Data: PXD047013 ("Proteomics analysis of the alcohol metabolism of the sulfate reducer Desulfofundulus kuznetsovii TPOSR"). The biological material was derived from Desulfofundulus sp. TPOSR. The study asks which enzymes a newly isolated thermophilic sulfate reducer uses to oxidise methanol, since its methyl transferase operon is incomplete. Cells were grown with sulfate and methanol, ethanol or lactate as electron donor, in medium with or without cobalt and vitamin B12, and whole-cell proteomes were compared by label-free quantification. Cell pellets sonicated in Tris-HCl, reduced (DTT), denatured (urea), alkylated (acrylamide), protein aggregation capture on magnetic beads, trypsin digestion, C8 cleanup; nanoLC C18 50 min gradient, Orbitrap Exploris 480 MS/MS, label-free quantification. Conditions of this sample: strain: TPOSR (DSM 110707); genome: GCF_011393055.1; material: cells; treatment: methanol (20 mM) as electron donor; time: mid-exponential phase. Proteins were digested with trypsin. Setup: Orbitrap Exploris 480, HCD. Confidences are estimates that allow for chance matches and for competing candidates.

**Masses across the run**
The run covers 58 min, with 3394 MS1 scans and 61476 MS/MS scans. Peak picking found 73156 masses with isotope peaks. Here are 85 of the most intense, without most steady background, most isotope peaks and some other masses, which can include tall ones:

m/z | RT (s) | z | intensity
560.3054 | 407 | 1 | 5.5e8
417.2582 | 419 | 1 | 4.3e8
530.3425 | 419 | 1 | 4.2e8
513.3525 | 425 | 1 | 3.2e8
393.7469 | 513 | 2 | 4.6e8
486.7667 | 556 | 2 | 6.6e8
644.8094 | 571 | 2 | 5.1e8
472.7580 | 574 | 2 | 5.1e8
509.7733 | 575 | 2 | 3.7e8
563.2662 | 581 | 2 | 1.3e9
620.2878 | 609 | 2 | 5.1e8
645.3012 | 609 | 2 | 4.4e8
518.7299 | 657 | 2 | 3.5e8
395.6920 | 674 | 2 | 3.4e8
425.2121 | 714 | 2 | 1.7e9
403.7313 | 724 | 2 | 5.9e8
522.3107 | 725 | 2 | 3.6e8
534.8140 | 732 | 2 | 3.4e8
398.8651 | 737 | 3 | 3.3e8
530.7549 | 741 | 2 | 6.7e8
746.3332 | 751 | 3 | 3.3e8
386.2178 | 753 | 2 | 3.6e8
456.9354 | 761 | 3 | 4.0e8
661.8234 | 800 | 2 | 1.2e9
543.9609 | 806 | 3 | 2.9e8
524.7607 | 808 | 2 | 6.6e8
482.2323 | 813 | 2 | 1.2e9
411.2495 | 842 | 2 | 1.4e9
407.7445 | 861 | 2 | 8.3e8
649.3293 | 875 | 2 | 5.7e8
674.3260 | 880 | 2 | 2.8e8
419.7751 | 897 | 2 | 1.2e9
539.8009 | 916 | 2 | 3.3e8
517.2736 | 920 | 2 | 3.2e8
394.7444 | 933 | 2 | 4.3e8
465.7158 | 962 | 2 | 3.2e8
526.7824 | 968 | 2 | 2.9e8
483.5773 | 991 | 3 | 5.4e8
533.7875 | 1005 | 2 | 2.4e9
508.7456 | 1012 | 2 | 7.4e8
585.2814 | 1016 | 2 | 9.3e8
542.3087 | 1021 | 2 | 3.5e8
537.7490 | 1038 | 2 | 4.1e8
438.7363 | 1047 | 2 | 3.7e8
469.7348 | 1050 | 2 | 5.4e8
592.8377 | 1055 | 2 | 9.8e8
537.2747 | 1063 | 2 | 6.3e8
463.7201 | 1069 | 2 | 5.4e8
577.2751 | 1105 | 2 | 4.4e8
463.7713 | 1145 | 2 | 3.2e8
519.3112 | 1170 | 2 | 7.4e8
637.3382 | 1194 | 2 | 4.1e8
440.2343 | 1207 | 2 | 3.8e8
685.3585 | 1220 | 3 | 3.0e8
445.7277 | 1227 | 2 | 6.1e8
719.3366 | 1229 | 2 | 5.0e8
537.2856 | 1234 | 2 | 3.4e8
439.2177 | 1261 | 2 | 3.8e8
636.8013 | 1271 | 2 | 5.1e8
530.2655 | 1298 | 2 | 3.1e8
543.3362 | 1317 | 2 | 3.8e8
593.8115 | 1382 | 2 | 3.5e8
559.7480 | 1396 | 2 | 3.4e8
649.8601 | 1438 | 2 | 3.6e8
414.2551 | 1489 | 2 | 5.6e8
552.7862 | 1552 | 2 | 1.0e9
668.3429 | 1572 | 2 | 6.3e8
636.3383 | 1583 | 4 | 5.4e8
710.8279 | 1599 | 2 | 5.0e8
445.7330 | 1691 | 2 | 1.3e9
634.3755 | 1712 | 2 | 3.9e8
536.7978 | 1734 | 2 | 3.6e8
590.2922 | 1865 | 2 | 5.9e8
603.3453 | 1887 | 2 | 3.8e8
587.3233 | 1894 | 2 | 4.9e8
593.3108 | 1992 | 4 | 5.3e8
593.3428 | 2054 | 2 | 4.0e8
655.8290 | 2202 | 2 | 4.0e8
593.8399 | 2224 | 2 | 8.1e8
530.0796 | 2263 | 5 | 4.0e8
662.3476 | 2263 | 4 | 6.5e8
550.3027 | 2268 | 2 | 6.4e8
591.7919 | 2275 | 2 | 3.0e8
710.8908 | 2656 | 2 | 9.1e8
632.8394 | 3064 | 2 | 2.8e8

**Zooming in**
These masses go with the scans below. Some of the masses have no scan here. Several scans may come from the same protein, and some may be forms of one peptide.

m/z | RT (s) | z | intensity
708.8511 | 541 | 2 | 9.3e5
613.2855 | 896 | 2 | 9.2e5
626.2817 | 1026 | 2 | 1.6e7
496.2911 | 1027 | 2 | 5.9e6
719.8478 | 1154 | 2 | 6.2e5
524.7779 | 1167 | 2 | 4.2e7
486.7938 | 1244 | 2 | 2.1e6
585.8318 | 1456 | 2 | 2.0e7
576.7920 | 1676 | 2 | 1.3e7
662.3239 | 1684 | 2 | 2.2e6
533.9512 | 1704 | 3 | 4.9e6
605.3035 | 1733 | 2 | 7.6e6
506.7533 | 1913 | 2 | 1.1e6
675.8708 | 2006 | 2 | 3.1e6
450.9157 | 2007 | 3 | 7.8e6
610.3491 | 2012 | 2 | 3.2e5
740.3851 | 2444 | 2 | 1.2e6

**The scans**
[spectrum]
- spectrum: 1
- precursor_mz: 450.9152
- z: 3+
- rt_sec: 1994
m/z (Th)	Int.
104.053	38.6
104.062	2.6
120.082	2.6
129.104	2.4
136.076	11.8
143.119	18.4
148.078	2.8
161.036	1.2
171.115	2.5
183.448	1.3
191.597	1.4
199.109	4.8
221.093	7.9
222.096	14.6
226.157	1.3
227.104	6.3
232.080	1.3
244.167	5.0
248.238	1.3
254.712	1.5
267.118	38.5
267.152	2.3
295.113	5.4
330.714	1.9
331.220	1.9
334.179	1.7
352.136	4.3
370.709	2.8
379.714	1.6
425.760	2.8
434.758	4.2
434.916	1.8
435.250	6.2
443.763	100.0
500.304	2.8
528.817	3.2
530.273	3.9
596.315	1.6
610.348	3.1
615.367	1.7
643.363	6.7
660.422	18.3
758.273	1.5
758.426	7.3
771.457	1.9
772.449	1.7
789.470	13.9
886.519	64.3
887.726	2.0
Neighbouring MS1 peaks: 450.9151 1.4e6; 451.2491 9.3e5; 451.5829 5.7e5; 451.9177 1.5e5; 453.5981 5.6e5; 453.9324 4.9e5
Fragment annotation: y2 = 244.167 | y5 = 660.422 | y5^2 = 330.714 | y6 = 789.470 | y7 = 886.519 | y7^2 = 443.763 | y8^2 = 500.304 | y9^2 = 528.817 | y10^2 = 610.348 | b2 = 295.113 | b3 = 352.136 | y1-18 = 129.104 | y2-18 = 226.157 | y6-18 = 771.457 | y7-18^2 = 434.758 | y7-17^2 = 435.250 | a2 = 267.118 | internal GI-28 = 143.119 | internal GI = 171.115 | internal PE-28 = 199.109 | internal YG = 221.093 | internal PE = 227.104 | internal YGI = 334.179 | internal PEFR = 530.273 | internal PEFRL = 643.363 | Imm-M = 104.053 | Imm-F = 120.082 | Imm-Y = 136.076
Candidate peptides: {"MYGIPEFRLPK": 0.99}
From: Glutamate synthase (NADPH/NADH) small chain (SAMN02745219_02206, A0A1M6I5E3, Desulfofundulus thermosubterraneus)

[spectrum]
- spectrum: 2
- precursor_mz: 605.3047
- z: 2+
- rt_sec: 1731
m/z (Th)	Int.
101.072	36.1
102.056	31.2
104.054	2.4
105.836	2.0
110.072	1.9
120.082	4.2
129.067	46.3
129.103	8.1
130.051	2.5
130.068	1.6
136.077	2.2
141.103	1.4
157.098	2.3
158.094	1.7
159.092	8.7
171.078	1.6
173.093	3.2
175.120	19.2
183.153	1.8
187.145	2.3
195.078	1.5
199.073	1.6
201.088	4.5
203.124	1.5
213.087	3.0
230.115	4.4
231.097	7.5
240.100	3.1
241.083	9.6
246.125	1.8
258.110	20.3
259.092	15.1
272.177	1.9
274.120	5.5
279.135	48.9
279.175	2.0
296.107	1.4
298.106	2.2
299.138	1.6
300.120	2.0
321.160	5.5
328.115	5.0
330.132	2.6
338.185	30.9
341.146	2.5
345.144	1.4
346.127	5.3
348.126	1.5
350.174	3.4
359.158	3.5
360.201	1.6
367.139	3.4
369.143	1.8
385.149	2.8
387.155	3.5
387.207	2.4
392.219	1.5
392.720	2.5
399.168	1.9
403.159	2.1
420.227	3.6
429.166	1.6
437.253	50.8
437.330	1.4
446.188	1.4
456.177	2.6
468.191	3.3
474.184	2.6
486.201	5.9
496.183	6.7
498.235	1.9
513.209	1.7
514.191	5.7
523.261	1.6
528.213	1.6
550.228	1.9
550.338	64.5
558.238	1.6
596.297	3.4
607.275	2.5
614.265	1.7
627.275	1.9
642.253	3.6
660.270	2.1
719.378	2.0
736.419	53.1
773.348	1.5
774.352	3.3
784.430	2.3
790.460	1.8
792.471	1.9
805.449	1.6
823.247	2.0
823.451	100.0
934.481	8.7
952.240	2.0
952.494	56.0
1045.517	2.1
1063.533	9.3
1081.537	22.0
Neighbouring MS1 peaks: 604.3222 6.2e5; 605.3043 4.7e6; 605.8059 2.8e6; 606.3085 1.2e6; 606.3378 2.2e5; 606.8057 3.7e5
Fragment annotation: y1 = 175.120 | y2 = 338.185 | y3 = 437.253 | y4 = 550.338 | y5 = 736.419 | y6 = 823.451 | y7 = 952.494 | y8 = 1081.537 | b2 = 129.067 | b3 = 258.110 | b4 = 387.155 | b5 = 474.184 | b6 = 660.270 | b7 = 773.348 | y1-17 = 158.094 | y2-17 = 321.160 | y3-17 = 420.227 | y5-17^2 = 360.201 | y7-18 = 934.481 | y8-18 = 1063.533 | b3-18 = 240.100 | b4-18 = 369.143 | b5-18 = 456.177 | b6-18 = 642.253 | a2 = 101.072 | a3 = 230.115 | a4 = 359.158 | a5 = 446.188 | p-18^2 = 596.297 | internal AE-28 = 173.093 | internal AE = 201.088 | internal EE-28 = 231.097 | internal EE-18 = 241.083 | internal SW-28 = 246.125 | internal EE = 259.092 | internal SW = 274.120 | internal EES-18 = 328.115 | internal AEE = 330.132 | internal EES = 346.127 | internal SWI = 387.207 | Imm-E = 102.056 | Imm-Y = 136.077 | Imm-W = 159.092 | b2 M+1 = 130.068
Candidate peptides: {"GAEESWIVYR": 0.99}
From: Glutamate synthase (NADPH/NADH) small chain (SAMN02745219_02206, A0A1M6I5E3, Desulfofundulus thermosubterraneus)

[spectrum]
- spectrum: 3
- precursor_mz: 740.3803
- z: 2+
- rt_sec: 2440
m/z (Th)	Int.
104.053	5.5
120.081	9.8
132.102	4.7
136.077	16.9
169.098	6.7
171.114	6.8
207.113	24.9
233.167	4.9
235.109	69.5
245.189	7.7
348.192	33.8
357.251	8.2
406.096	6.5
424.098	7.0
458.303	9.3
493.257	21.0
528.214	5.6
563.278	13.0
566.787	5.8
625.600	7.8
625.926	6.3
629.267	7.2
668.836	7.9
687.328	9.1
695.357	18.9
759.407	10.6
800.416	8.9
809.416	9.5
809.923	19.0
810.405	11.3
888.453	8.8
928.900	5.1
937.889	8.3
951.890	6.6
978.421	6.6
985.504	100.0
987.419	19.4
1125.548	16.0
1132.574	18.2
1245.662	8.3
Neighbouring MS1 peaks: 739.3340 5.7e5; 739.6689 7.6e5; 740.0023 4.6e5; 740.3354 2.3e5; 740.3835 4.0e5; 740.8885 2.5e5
Fragment annotation: y3 = 357.251 | y4 = 458.303 | y6 = 759.407 | y7 = 888.453 | y8 = 985.504 | y8^2 = 493.257 | y9 = 1132.574 | y9^2 = 566.787 | y10 = 1245.662 | b2 = 235.109 | b3 = 348.192 | a2 = 207.113 | internal PEWD = 528.214 | Imm-F = 120.081 | Imm-Y = 136.077
Candidate peptides: {"AYLFPEWDTPIK": 0.90}
From: Glutamate synthase (NADPH/NADH) small chain (SAMN02745219_02206, A0A1M6I5E3, Desulfofundulus thermosubterraneus)

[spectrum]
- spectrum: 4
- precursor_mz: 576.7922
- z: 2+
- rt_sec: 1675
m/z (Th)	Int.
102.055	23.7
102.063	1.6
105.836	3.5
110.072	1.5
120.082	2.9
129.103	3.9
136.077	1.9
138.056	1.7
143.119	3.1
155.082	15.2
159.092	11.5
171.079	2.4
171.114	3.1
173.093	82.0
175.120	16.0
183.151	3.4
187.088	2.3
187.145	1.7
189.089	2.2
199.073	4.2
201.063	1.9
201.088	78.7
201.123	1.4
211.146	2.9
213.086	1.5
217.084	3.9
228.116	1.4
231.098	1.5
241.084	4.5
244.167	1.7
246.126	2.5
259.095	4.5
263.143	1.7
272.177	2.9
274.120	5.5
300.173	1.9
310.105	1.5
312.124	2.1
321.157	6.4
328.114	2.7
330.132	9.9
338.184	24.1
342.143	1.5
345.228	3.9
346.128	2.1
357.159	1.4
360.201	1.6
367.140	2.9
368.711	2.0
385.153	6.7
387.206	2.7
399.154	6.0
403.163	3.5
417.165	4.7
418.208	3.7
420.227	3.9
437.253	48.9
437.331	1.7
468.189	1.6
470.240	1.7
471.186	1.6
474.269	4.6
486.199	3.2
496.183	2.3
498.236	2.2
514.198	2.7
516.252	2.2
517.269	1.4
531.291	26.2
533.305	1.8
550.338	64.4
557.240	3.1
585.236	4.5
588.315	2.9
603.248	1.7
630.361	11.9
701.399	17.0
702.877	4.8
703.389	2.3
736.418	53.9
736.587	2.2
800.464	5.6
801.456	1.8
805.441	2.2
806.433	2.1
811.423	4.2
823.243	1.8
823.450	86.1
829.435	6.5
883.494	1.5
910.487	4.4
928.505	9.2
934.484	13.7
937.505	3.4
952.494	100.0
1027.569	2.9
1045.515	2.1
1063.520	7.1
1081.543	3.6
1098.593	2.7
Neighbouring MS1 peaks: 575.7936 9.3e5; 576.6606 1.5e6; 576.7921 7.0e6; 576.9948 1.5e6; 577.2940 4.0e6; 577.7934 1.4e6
Compared with scan 2, this peptide measures about 57.03 Da lighter. Shared peaks include scan 2's y1, y2, y3, y4, y5, y6, y7 and y8. Shifted by that mass: that scan's b3 to 201.088 (b2 here), b4 to 330.132 (b3 here), b5 to 417.165 (b4 here), b6 to 603.248 (b5 here).
Fragment annotation: y1 = 175.120 | y2 = 338.184 | y3 = 437.253 | y4 = 550.338 | y5 = 736.418 | y5^2 = 368.711 | y6 = 823.450 | y7 = 952.494 | y8 = 1081.543 | b2 = 201.088 | b3 = 330.132 | b4 = 417.165 | b5 = 603.248 | y2-17 = 321.157 | y3-17 = 420.227 | y5-17^2 = 360.201 | y6-18 = 805.441 | y7-18 = 934.484 | y8-18 = 1063.520 | b3-18 = 312.124 | b4-18 = 399.154 | b5-18 = 585.236 | a2 = 173.093 | internal ES-28 = 189.089 | internal ES-18 = 199.073 | internal ES = 217.084 | internal EE-28 = 231.098 | internal EE-18 = 241.084 | internal SW-28 = 246.126 | internal EE = 259.095 | internal VY = 263.143 | internal WI-28 = 272.177 | internal SW = 274.120 | internal WI = 300.173 | internal EES-18 = 328.114 | internal EES = 346.128 | internal ESW-18 = 385.153 | internal SWI = 387.206 | internal ESW = 403.163 | internal ESWI = 516.252 | Imm-E = 102.055 | Imm-Y = 136.077 | Imm-W = 159.092
Candidate peptides: {"AEESWIVYR": 0.99}
From: Glutamate synthase (NADPH/NADH) small chain (SAMN02745219_02206, A0A1M6I5E3, Desulfofundulus thermosubterraneus)

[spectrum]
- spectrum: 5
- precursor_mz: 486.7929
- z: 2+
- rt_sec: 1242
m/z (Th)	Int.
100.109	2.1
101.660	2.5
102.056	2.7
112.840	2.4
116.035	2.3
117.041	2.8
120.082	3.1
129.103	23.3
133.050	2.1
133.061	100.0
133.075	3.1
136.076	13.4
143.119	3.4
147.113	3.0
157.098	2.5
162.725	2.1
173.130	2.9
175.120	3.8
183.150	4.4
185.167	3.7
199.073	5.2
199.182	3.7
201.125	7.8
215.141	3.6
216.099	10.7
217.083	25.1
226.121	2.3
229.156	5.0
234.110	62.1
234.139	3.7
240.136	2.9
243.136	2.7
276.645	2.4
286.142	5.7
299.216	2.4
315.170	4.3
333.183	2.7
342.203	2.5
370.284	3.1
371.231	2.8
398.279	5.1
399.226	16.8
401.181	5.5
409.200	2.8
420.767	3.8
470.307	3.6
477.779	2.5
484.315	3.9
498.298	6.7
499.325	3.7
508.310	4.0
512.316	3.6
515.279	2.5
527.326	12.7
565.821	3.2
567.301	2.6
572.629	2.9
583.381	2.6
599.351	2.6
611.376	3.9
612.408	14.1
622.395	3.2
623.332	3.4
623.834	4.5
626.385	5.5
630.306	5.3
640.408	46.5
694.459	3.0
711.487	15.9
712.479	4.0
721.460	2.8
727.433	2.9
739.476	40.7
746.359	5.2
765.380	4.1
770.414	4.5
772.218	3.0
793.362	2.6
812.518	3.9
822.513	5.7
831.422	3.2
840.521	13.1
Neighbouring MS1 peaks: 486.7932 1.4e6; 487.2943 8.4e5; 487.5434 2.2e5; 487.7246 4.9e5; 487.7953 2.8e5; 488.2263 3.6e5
Fragment annotation: y1 = 133.061 | y2 = 234.110 | y3 = 333.183 | b4 = 398.279 | b5 = 527.326 | b6 = 640.408 | b7 = 739.476 | b8 = 840.521 | b8^2 = 420.767 | y1-17 = 116.035 | y2-18 = 216.099 | y2-17 = 217.083 | y3-18 = 315.170 | b6-18 = 622.395 | b7-18 = 721.460 | b8-18 = 822.513 | a4 = 370.284 | a5 = 499.325 | a6 = 612.408 | internal GV-28 = 129.103 | internal GV = 157.098 | internal VT-28 = 173.130 | internal VT = 201.125 | internal EI-28 = 215.141 | internal EI = 243.136 | internal GVE = 286.142 | internal VEI = 342.203 | internal LGVE = 399.226 | Imm-E = 102.056
Candidate peptides: {"KLGVEIVTN": 0.98}
From: Glutamate synthase (NADPH/NADH) small chain (SAMN02745219_02206, A0A1M6I5E3, Desulfofundulus thermosubterraneus)

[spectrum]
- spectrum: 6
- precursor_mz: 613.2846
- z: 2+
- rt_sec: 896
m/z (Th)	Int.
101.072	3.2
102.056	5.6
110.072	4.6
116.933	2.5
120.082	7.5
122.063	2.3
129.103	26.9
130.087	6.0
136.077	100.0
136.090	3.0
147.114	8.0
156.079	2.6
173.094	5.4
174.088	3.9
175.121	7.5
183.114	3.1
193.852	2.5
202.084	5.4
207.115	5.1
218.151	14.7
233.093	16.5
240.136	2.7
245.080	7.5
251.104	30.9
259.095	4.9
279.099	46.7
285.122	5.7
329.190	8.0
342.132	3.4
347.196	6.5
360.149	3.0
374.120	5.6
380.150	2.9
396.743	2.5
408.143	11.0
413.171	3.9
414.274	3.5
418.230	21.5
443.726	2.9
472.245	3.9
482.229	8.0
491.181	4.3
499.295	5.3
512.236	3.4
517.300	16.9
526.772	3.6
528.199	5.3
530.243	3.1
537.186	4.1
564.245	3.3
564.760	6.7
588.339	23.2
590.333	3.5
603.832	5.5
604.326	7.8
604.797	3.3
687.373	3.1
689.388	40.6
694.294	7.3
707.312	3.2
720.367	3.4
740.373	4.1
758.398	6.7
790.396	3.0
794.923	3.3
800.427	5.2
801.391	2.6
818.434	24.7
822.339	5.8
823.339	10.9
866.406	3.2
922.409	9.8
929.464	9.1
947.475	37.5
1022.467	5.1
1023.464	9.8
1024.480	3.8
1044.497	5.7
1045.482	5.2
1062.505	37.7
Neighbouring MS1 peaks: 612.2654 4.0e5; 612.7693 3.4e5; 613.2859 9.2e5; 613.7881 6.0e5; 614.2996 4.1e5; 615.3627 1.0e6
Fragment annotation: y1 = 147.114 | y2 = 218.151 | y3 = 347.196 | y4 = 418.230 | y5 = 517.300 | y6 = 588.339 | y7 = 689.388 | y8 = 818.434 | y9 = 947.475 | y10 = 1062.505 | b2 = 279.099 | b3 = 408.143 | b4 = 537.186 | y1-18 = 129.103 | y1-17 = 130.087 | y5-18 = 499.295 | y8-18 = 800.427 | y9-18 = 929.464 | y10-18 = 1044.497 | y10-17 = 1045.482 | a2 = 251.104 | a3 = 380.150 | internal TA = 173.094 | internal DE = 245.080 | internal EE = 259.095 | internal DEE = 374.120 | Imm-E = 102.056 | Imm-Y = 136.077
Candidate peptides: {"YDEETAVAEAK": 0.99}
From: Glutamate synthase (NADPH/NADH) small chain (SAMN02745219_02206, A0A1M6I5E3, Desulfofundulus thermosubterraneus)

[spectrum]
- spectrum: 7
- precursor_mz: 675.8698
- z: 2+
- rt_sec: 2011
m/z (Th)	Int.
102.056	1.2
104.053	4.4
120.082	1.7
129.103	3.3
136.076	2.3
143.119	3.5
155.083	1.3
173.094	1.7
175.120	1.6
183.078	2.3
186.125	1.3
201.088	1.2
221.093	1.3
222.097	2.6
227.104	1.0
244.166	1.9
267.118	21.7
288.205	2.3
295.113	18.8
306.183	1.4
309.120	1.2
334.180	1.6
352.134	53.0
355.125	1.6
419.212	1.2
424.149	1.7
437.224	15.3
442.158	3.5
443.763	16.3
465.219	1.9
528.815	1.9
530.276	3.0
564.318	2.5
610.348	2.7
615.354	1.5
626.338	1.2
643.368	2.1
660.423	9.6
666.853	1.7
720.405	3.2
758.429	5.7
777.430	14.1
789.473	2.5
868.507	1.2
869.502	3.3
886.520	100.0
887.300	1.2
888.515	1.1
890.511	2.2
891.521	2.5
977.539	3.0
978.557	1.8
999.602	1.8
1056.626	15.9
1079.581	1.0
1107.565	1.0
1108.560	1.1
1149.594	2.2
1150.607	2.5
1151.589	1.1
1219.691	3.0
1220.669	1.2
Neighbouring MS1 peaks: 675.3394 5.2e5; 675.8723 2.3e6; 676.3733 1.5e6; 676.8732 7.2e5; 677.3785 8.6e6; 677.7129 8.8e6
Same neutral mass as scan 1, in a different charge state and at about the same time. Recurring here: scan 1's b3, y2, y5, y6, y7, y7^2, y9^2 and y10^2.
Fragment annotation: y2 = 244.166 | y5 = 660.423 | y6 = 789.473 | y7 = 886.520 | y7^2 = 443.763 | y8 = 999.602 | y9 = 1056.626 | y9^2 = 528.815 | y10 = 1219.691 | y10^2 = 610.348 | b2 = 295.113 | b3 = 352.134 | b4 = 465.219 | b9 = 1107.565 | y1-18 = 129.103 | y7-18 = 868.507 | a2 = 267.118 | a4 = 437.224 | a9 = 1079.581 | internal YG = 221.093 | internal PE = 227.104 | internal YGI = 334.180 | internal PEFR = 530.276 | Imm-E = 102.056 | Imm-M = 104.053 | Imm-F = 120.082 | Imm-Y = 136.076 | b9 M+1 = 1108.560
Candidate peptides: {"MYGIPEFRLPK": 0.99}
From: Glutamate synthase (NADPH/NADH) small chain (SAMN02745219_02206, A0A1M6I5E3, Desulfofundulus thermosubterraneus)

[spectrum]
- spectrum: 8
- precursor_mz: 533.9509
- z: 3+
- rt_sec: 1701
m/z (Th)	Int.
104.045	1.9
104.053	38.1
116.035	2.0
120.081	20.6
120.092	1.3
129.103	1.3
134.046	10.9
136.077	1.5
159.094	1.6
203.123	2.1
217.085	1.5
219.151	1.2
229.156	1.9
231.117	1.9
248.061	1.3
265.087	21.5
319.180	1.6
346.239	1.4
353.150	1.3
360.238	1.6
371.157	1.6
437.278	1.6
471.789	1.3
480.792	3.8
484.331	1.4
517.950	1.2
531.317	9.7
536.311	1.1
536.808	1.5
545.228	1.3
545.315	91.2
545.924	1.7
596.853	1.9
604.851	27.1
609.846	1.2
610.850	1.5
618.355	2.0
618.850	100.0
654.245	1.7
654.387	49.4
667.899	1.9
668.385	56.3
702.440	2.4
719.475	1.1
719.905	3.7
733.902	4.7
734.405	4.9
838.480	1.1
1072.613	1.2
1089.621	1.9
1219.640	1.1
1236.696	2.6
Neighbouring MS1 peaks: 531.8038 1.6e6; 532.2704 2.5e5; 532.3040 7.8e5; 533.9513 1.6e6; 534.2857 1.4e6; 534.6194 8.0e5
Fragment annotation: y1 = 134.046 | y2 = 265.087 | b6 = 719.475 | b6^2 = 360.238 | b8^2 = 437.278 | b9^2 = 480.792 | b10 = 1089.621 | b10^2 = 545.315 | b11 = 1236.696 | b11^2 = 618.850 | b12^2 = 668.385 | b13^2 = 733.902 | y1-18 = 116.035 | b6-17 = 702.440 | b9-18^2 = 471.789 | b10-18^2 = 536.311 | b10-17^2 = 536.808 | b11-18^2 = 609.846 | internal VM-28 = 203.123 | internal SE = 217.085 | internal VM = 231.117 | internal PGSE = 371.157 | Imm-M = 104.053 | Imm-F = 120.081 | b13^2 M+1 = 734.405
Candidate peptides: {"RRPVPIPGSEFVMD": 0.99}
From: Glutamate synthase (NADPH/NADH) small chain (SAMN02745219_02206, A0A1M6I5E3, Desulfofundulus thermosubterraneus)

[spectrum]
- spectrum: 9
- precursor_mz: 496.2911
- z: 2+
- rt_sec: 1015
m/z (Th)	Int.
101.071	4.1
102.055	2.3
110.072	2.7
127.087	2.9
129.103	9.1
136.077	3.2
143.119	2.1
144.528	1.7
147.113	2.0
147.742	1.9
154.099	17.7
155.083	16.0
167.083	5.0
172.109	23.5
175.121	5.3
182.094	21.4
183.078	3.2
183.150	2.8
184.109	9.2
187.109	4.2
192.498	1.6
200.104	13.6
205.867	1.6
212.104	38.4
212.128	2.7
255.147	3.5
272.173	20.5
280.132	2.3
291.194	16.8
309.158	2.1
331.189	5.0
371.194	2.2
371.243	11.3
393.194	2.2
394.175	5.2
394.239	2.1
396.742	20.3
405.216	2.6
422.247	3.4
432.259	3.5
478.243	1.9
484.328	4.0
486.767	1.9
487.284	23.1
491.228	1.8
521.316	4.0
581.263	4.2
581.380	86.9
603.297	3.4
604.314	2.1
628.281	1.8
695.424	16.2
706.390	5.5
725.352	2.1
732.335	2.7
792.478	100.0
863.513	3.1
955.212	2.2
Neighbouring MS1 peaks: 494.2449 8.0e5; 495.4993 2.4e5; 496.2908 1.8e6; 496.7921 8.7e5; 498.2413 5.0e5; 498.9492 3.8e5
Fragment annotation: y1 = 175.121 | y2 = 272.173 | y3 = 371.243 | y4 = 484.328 | y5 = 581.380 | y5^2 = 291.194 | y6 = 695.424 | y7 = 792.478 | y7^2 = 396.742 | y8 = 863.513 | y8^2 = 432.259 | b2 = 200.104 | y2-17 = 255.147 | b2-18 = 182.094 | b2-17 = 183.078 | b3-17 = 280.132 | b4-18 = 393.194 | b4-17 = 394.175 | b5-17 = 491.228 | b6-17 = 604.314 | a1 = 101.071 | a2 = 172.109 | p-18^2 = 487.284 | internal PN-28 = 184.109 | internal PN = 212.104 | internal PNP = 309.158
Candidate peptides: {"QAPNPLVPR": 0.99}
From: Glutamate synthase (NADPH/NADH) small chain (SAMN02745219_02206, A0A1M6I5E3, Desulfofundulus thermosubterraneus)

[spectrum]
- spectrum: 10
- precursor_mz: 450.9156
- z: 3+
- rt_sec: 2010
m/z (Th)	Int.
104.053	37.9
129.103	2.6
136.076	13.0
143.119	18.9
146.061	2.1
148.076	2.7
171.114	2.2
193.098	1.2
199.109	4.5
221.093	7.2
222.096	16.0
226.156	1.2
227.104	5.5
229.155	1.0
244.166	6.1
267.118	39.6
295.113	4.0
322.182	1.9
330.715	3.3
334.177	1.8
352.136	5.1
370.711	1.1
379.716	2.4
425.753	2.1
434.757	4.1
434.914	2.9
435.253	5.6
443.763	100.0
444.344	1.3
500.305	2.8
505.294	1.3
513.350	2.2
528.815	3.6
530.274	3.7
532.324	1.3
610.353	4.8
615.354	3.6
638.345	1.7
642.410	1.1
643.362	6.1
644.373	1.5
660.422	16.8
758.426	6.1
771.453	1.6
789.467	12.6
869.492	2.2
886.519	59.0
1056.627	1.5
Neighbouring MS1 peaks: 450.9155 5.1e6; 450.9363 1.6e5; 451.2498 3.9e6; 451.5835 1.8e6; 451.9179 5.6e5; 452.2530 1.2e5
The same neutral mass as scan 7, in a different charge state and at about the same time. Recurring here: scan 7's y2, y5, y6, y7, y7^2, y9, y9^2 and y10^2.
Fragment annotation: y2 = 244.166 | y4 = 513.350 | y5 = 660.422 | y5^2 = 330.715 | y6 = 789.467 | y7 = 886.519 | y7^2 = 443.763 | y8^2 = 500.305 | y9 = 1056.627 | y9^2 = 528.815 | y10^2 = 610.353 | b2 = 295.113 | b3 = 352.136 | y1-18 = 129.103 | y2-18 = 226.156 | y6-18 = 771.453 | y7-17 = 869.492 | y7-18^2 = 434.757 | y7-17^2 = 435.253 | a2 = 267.118 | internal GI-28 = 143.119 | internal GI = 171.114 | internal YG-28 = 193.098 | internal PE-28 = 199.109 | internal YG = 221.093 | internal PE = 227.104 | internal YGI = 334.177 | internal PEFR = 530.274 | internal PEFRL = 643.362 | Imm-M = 104.053 | Imm-Y = 136.076
Candidate peptides: {"MYGIPEFRLPK": 0.99}
From: Glutamate synthase (NADPH/NADH) small chain (SAMN02745219_02206, A0A1M6I5E3, Desulfofundulus thermosubterraneus)

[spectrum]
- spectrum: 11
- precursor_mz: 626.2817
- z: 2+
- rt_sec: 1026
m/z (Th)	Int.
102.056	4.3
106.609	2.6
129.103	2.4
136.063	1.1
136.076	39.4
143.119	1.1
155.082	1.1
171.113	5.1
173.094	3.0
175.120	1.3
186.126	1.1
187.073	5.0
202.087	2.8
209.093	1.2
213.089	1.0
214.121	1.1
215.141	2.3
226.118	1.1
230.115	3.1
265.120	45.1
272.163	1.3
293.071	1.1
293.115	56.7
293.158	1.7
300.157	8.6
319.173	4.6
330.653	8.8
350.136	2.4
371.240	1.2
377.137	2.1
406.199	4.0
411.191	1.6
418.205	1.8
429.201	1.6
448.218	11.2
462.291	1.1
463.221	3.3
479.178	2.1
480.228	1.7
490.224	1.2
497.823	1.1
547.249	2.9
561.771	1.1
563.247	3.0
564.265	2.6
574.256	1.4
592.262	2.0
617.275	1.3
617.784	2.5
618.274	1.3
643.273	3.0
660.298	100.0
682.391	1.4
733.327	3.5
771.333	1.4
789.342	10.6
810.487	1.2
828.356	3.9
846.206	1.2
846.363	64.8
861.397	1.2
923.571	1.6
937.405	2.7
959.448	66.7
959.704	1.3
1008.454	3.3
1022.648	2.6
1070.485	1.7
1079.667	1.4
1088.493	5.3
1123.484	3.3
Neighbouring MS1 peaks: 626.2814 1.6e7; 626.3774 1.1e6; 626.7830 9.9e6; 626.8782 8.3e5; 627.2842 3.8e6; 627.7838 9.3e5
Fragment annotation: y1 = 175.120 | y3 = 319.173 | y4 = 448.218 | y5 = 563.247 | y6 = 660.298 | y6^2 = 330.653 | y7 = 789.342 | y8 = 846.363 | y9 = 959.448 | y9^2 = 480.228 | y10 = 1088.493 | b2 = 293.115 | b3 = 406.199 | b4 = 463.221 | b5 = 592.262 | y6-17 = 643.273 | y7-18 = 771.333 | y8-18 = 828.356 | y10-18 = 1070.485 | b5-18 = 574.256 | a2 = 265.120 | a5 = 564.265 | p-18^2 = 617.275 | internal LG-28 = 143.119 | internal LG = 171.113 | internal GE = 187.073 | internal PD = 213.089 | internal ELG = 300.157 | internal ELGE = 429.201 | Imm-E = 102.056 | Imm-Y = 136.076
Candidate peptides: {"YELGEPDESGR": 0.99}
From: Glutamate synthase (NADPH/NADH) small chain (SAMN02745219_02206, A0A1M6I5E3, Desulfofundulus thermosubterraneus)

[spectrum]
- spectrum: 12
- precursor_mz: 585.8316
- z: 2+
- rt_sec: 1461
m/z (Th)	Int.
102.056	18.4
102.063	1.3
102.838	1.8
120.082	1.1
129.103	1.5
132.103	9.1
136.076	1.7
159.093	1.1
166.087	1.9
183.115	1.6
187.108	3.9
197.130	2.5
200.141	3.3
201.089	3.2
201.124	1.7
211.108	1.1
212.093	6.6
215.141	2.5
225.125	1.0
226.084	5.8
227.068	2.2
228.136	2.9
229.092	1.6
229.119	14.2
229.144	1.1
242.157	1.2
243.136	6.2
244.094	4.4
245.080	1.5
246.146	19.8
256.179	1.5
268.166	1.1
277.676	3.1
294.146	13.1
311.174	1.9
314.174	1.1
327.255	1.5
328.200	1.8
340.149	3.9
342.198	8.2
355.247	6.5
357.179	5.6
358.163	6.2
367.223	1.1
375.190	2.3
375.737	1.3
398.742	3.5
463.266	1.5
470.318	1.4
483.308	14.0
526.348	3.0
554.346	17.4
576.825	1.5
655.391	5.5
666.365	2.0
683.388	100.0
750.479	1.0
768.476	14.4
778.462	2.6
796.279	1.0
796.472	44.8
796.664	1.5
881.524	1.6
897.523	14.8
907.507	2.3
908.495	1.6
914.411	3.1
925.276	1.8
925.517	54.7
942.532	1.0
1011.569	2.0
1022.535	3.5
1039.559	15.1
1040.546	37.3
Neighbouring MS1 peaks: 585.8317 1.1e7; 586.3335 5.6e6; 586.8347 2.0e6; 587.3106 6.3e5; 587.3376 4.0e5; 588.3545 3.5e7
Fragment annotation: y1 = 132.103 | y2 = 246.146 | y3 = 375.190 | b2 = 256.179 | b3 = 355.247 | b4 = 483.308 | b5 = 554.346 | b5^2 = 277.676 | b6 = 683.388 | b6^2 = 342.198 | b7 = 796.472 | b7^2 = 398.742 | b8 = 925.517 | b8^2 = 463.266 | b9 = 1039.559 | y2-18 = 228.136 | y2-17 = 229.119 | y3-18 = 357.179 | y3-17 = 358.163 | b6-17 = 666.365 | b7-18 = 778.462 | b8-18 = 907.507 | b8-17 = 908.495 | b9-17 = 1022.535 | a3 = 327.255 | a5 = 526.348 | a6 = 655.391 | a7 = 768.476 | a8 = 897.523 | a9 = 1011.569 | p-18^2 = 576.825 | internal AE = 201.089 | internal EI-28 = 215.141 | internal EI-18 = 225.125 | internal EN-18 = 226.084 | internal EI = 243.136 | internal EN = 244.094 | internal AEI = 314.174 | Imm-E = 102.056
Candidate peptides: {"RVVQAEIENL": 0.99}
From: Glutamate synthase (NADPH/NADH) small chain (SAMN02745219_02206, A0A1M6I5E3, Desulfofundulus thermosubterraneus)

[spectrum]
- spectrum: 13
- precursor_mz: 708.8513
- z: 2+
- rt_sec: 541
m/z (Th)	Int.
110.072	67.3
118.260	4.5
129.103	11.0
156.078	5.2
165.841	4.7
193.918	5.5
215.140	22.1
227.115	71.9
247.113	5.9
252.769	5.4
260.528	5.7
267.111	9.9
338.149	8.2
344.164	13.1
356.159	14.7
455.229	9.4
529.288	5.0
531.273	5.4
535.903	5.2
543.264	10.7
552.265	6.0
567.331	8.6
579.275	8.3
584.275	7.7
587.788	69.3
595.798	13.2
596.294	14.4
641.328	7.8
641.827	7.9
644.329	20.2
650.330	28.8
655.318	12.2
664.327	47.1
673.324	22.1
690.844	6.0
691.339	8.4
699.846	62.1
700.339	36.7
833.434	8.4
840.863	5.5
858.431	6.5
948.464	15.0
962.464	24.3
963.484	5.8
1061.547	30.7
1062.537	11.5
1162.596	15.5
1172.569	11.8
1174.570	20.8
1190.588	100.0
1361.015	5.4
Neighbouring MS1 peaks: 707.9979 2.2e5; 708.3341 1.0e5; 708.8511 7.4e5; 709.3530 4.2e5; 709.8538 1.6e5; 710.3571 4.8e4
Fragment annotation: y2 = 227.115 | y3 = 356.159 | y4 = 455.229 | y5 = 584.275 | y10 = 1174.570 | y10^2 = 587.788 | y11^2 = 644.329 | b5 = 567.331 | b7 = 833.434 | b8 = 962.464 | b9 = 1061.547 | b9^2 = 531.273 | b10 = 1190.588 | b10^2 = 595.798 | b11^2 = 664.327 | y3-18 = 338.149 | y10-17^2 = 579.275 | b10-18 = 1172.569 | b11-18^2 = 655.318 | a2 = 215.140 | a10 = 1162.596 | p-18^2 = 699.846 | p-17^2 = 700.339 | internal HE = 267.111 | Imm-H = 110.072 | b10^2 M+1 = 596.294
Candidate peptides: {"ELPARHEEVEHA": 0.99}
From: Glutamate synthase (NADPH/NADH) small chain (SAMN02745219_02206, A0A1M6I5E3, Desulfofundulus thermosubterraneus)

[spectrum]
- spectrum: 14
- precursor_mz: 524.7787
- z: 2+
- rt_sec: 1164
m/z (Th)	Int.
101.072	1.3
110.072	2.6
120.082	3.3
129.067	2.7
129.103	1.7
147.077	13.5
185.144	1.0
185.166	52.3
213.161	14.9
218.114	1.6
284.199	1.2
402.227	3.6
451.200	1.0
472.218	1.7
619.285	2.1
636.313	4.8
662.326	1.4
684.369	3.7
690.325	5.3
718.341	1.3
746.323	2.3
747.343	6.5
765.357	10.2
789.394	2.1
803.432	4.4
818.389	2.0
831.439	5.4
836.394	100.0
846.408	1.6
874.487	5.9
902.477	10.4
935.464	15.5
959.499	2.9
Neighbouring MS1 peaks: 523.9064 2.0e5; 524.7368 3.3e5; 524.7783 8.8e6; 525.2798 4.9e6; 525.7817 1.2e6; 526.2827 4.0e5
Fragment annotation: y2 = 147.077 | y3 = 218.114 | y6 = 636.313 | y7 = 765.357 | y8 = 836.394 | y9 = 935.464 | b2 = 213.161 | b3 = 284.199 | b6 = 684.369 | b7 = 831.439 | b8 = 902.477 | b9 = 959.499 | y2-18 = 129.067 | y6-17 = 619.285 | y7-18 = 747.343 | y8-18 = 818.389 | a2 = 185.166 | a8 = 874.487 | internal AERD = 472.218 | Imm-F = 120.082
Candidate peptides: {"LVAERDFAGA": 0.99}
From: Glutamate synthase (NADPH/NADH) small chain (SAMN02745219_02206, A0A1M6I5E3, Desulfofundulus thermosubterraneus)

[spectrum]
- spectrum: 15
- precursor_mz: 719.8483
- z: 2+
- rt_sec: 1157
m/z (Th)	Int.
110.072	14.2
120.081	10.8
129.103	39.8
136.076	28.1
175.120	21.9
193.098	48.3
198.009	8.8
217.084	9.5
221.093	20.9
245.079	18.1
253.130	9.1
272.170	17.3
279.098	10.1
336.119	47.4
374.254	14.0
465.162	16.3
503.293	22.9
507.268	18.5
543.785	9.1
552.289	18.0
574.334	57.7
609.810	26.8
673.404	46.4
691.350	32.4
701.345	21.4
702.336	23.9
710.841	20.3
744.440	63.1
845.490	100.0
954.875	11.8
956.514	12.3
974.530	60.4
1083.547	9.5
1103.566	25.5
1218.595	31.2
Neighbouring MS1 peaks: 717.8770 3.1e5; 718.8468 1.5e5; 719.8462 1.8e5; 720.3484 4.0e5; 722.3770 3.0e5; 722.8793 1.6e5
Fragment annotation: y1 = 175.120 | y3 = 374.254 | y4 = 503.293 | y5 = 574.334 | y6 = 673.404 | y7 = 744.440 | y8 = 845.490 | y9 = 974.530 | y10 = 1103.566 | y10^2 = 552.289 | y11 = 1218.595 | y11^2 = 609.810 | b2 = 221.093 | b3 = 336.119 | b4 = 465.162 | y9-18 = 956.514 | y10-17^2 = 543.785 | a2 = 193.098 | p-18^2 = 710.841 | internal DE-28 = 217.084 | internal DE = 245.079 | internal YD = 279.098 | Imm-Y = 136.076
Candidate peptides: {"GYDEETAVAEAKR": 0.99}
From: Glutamate synthase (NADPH/NADH) small chain (SAMN02745219_02206, A0A1M6I5E3, Desulfofundulus thermosubterraneus)

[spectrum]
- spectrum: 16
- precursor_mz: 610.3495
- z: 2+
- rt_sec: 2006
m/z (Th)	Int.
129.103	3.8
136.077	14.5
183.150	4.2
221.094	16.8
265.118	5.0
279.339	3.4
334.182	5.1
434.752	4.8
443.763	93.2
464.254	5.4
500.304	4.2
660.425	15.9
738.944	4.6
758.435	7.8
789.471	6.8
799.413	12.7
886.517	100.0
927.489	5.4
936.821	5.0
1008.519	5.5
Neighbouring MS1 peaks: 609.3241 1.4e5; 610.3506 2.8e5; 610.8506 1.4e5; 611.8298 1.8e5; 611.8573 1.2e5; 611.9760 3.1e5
Relative to scan 1, this peptide measures about 131.04 Da lighter. Shared peaks include scan 1's y5, y6, y7, y7^2 and y8^2. Moved by the same mass: that scan's b3 to 221.094 (b2 here).
Fragment annotation: y5 = 660.425 | y6 = 789.471 | y7 = 886.517 | y7^2 = 443.763 | y8^2 = 500.304 | b2 = 221.094 | b3 = 334.182 | y1-18 = 129.103 | y7-18^2 = 434.752 | Imm-Y = 136.077
Candidate peptides: {"YGIPEFRLPK": 0.85}
From: Glutamate synthase (NADPH/NADH) small chain (SAMN02745219_02206, A0A1M6I5E3, Desulfofundulus thermosubterraneus)

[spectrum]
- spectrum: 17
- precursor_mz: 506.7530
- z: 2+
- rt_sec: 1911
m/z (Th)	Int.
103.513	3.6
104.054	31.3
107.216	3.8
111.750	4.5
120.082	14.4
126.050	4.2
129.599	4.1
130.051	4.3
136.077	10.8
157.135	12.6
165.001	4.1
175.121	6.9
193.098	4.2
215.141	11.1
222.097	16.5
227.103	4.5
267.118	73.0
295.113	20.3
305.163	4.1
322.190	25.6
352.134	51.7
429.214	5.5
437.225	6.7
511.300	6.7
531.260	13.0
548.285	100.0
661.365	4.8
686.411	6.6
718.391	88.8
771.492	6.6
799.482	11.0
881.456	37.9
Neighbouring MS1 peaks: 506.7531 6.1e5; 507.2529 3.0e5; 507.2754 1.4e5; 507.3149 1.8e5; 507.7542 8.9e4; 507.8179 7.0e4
Relative to scan 1, this peptide measures about 338.23 Da lighter. Recurring here: that scan's b2 and b3. Moved by the same mass: scan 1's y5 to 322.190 (y2 here), y7 to 548.285 (y4 here).
Fragment annotation: y1 = 175.121 | y2 = 322.190 | y4 = 548.285 | y5 = 661.365 | y6 = 718.391 | y7 = 881.456 | b2 = 295.113 | b3 = 352.134 | y2-17 = 305.163 | y4-17 = 531.260 | a2 = 267.118 | internal PE = 227.103 | Imm-M = 104.054 | Imm-F = 120.082 | Imm-Y = 136.077
Candidate peptides: {"MYGIPEFR": 0.99}
From: Glutamate synthase (NADPH/NADH) small chain (SAMN02745219_02206, A0A1M6I5E3, Desulfofundulus thermosubterraneus)

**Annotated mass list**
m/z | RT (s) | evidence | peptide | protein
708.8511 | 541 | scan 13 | ELPARHEEVEHA | Glutamate synthase (NADPH/NADH) small chain (A0A1M6I5E3)
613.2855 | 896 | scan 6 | YDEETAVAEAK | Glutamate synthase (NADPH/NADH) small chain (A0A1M6I5E3)
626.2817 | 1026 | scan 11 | YELGEPDESGR | Glutamate synthase (NADPH/NADH) small chain (A0A1M6I5E3)
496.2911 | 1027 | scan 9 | QAPNPLVPR | Glutamate synthase (NADPH/NADH) small chain (A0A1M6I5E3)
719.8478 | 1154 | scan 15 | GYDEETAVAEAKR | Glutamate synthase (NADPH/NADH) small chain (A0A1M6I5E3)
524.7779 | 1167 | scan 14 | LVAERDFAGA | Glutamate synthase (NADPH/NADH) small chain (A0A1M6I5E3)
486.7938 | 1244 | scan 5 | KLGVEIVTN | Glutamate synthase (NADPH/NADH) small chain (A0A1M6I5E3)
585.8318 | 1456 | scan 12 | RVVQAEIENL | Glutamate synthase (NADPH/NADH) small chain (A0A1M6I5E3)
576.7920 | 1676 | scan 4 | AEESWIVYR | Glutamate synthase (NADPH/NADH) small chain (A0A1M6I5E3)
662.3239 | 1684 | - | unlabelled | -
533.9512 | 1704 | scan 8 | RRPVPIPGSEFVMD | Glutamate synthase (NADPH/NADH) small chain (A0A1M6I5E3)
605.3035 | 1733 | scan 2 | GAEESWIVYR | Glutamate synthase (NADPH/NADH) small chain (A0A1M6I5E3)
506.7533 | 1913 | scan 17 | MYGIPEFR | Glutamate synthase (NADPH/NADH) small chain (A0A1M6I5E3)
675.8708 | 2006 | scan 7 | MYGIPEFRLPK | Glutamate synthase (NADPH/NADH) small chain (A0A1M6I5E3)
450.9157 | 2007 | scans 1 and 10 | MYGIPEFRLPK | Glutamate synthase (NADPH/NADH) small chain (A0A1M6I5E3)
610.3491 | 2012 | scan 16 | YGIPEFRLPK | Glutamate synthase (NADPH/NADH) small chain (A0A1M6I5E3)
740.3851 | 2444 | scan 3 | AYLFPEWDTPIK | Glutamate synthase (NADPH/NADH) small chain (A0A1M6I5E3)

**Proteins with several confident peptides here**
- Scans 1, 2, 3, 4, 5, 6, 7, 8, 9, 10, 11, 12, 13, 14, 15, 16 and 17: 15 peptides of Glutamate synthase (NADPH/NADH) small chain (SAMN02745219_02206, A0A1M6I5E3, Desulfofundulus thermosubterraneus). These scans cover residues 32-44, 69-78, 183-203, 205-213, 271-282, 307-316, 321-332, 364-388 and 398-406 of its 469 residues.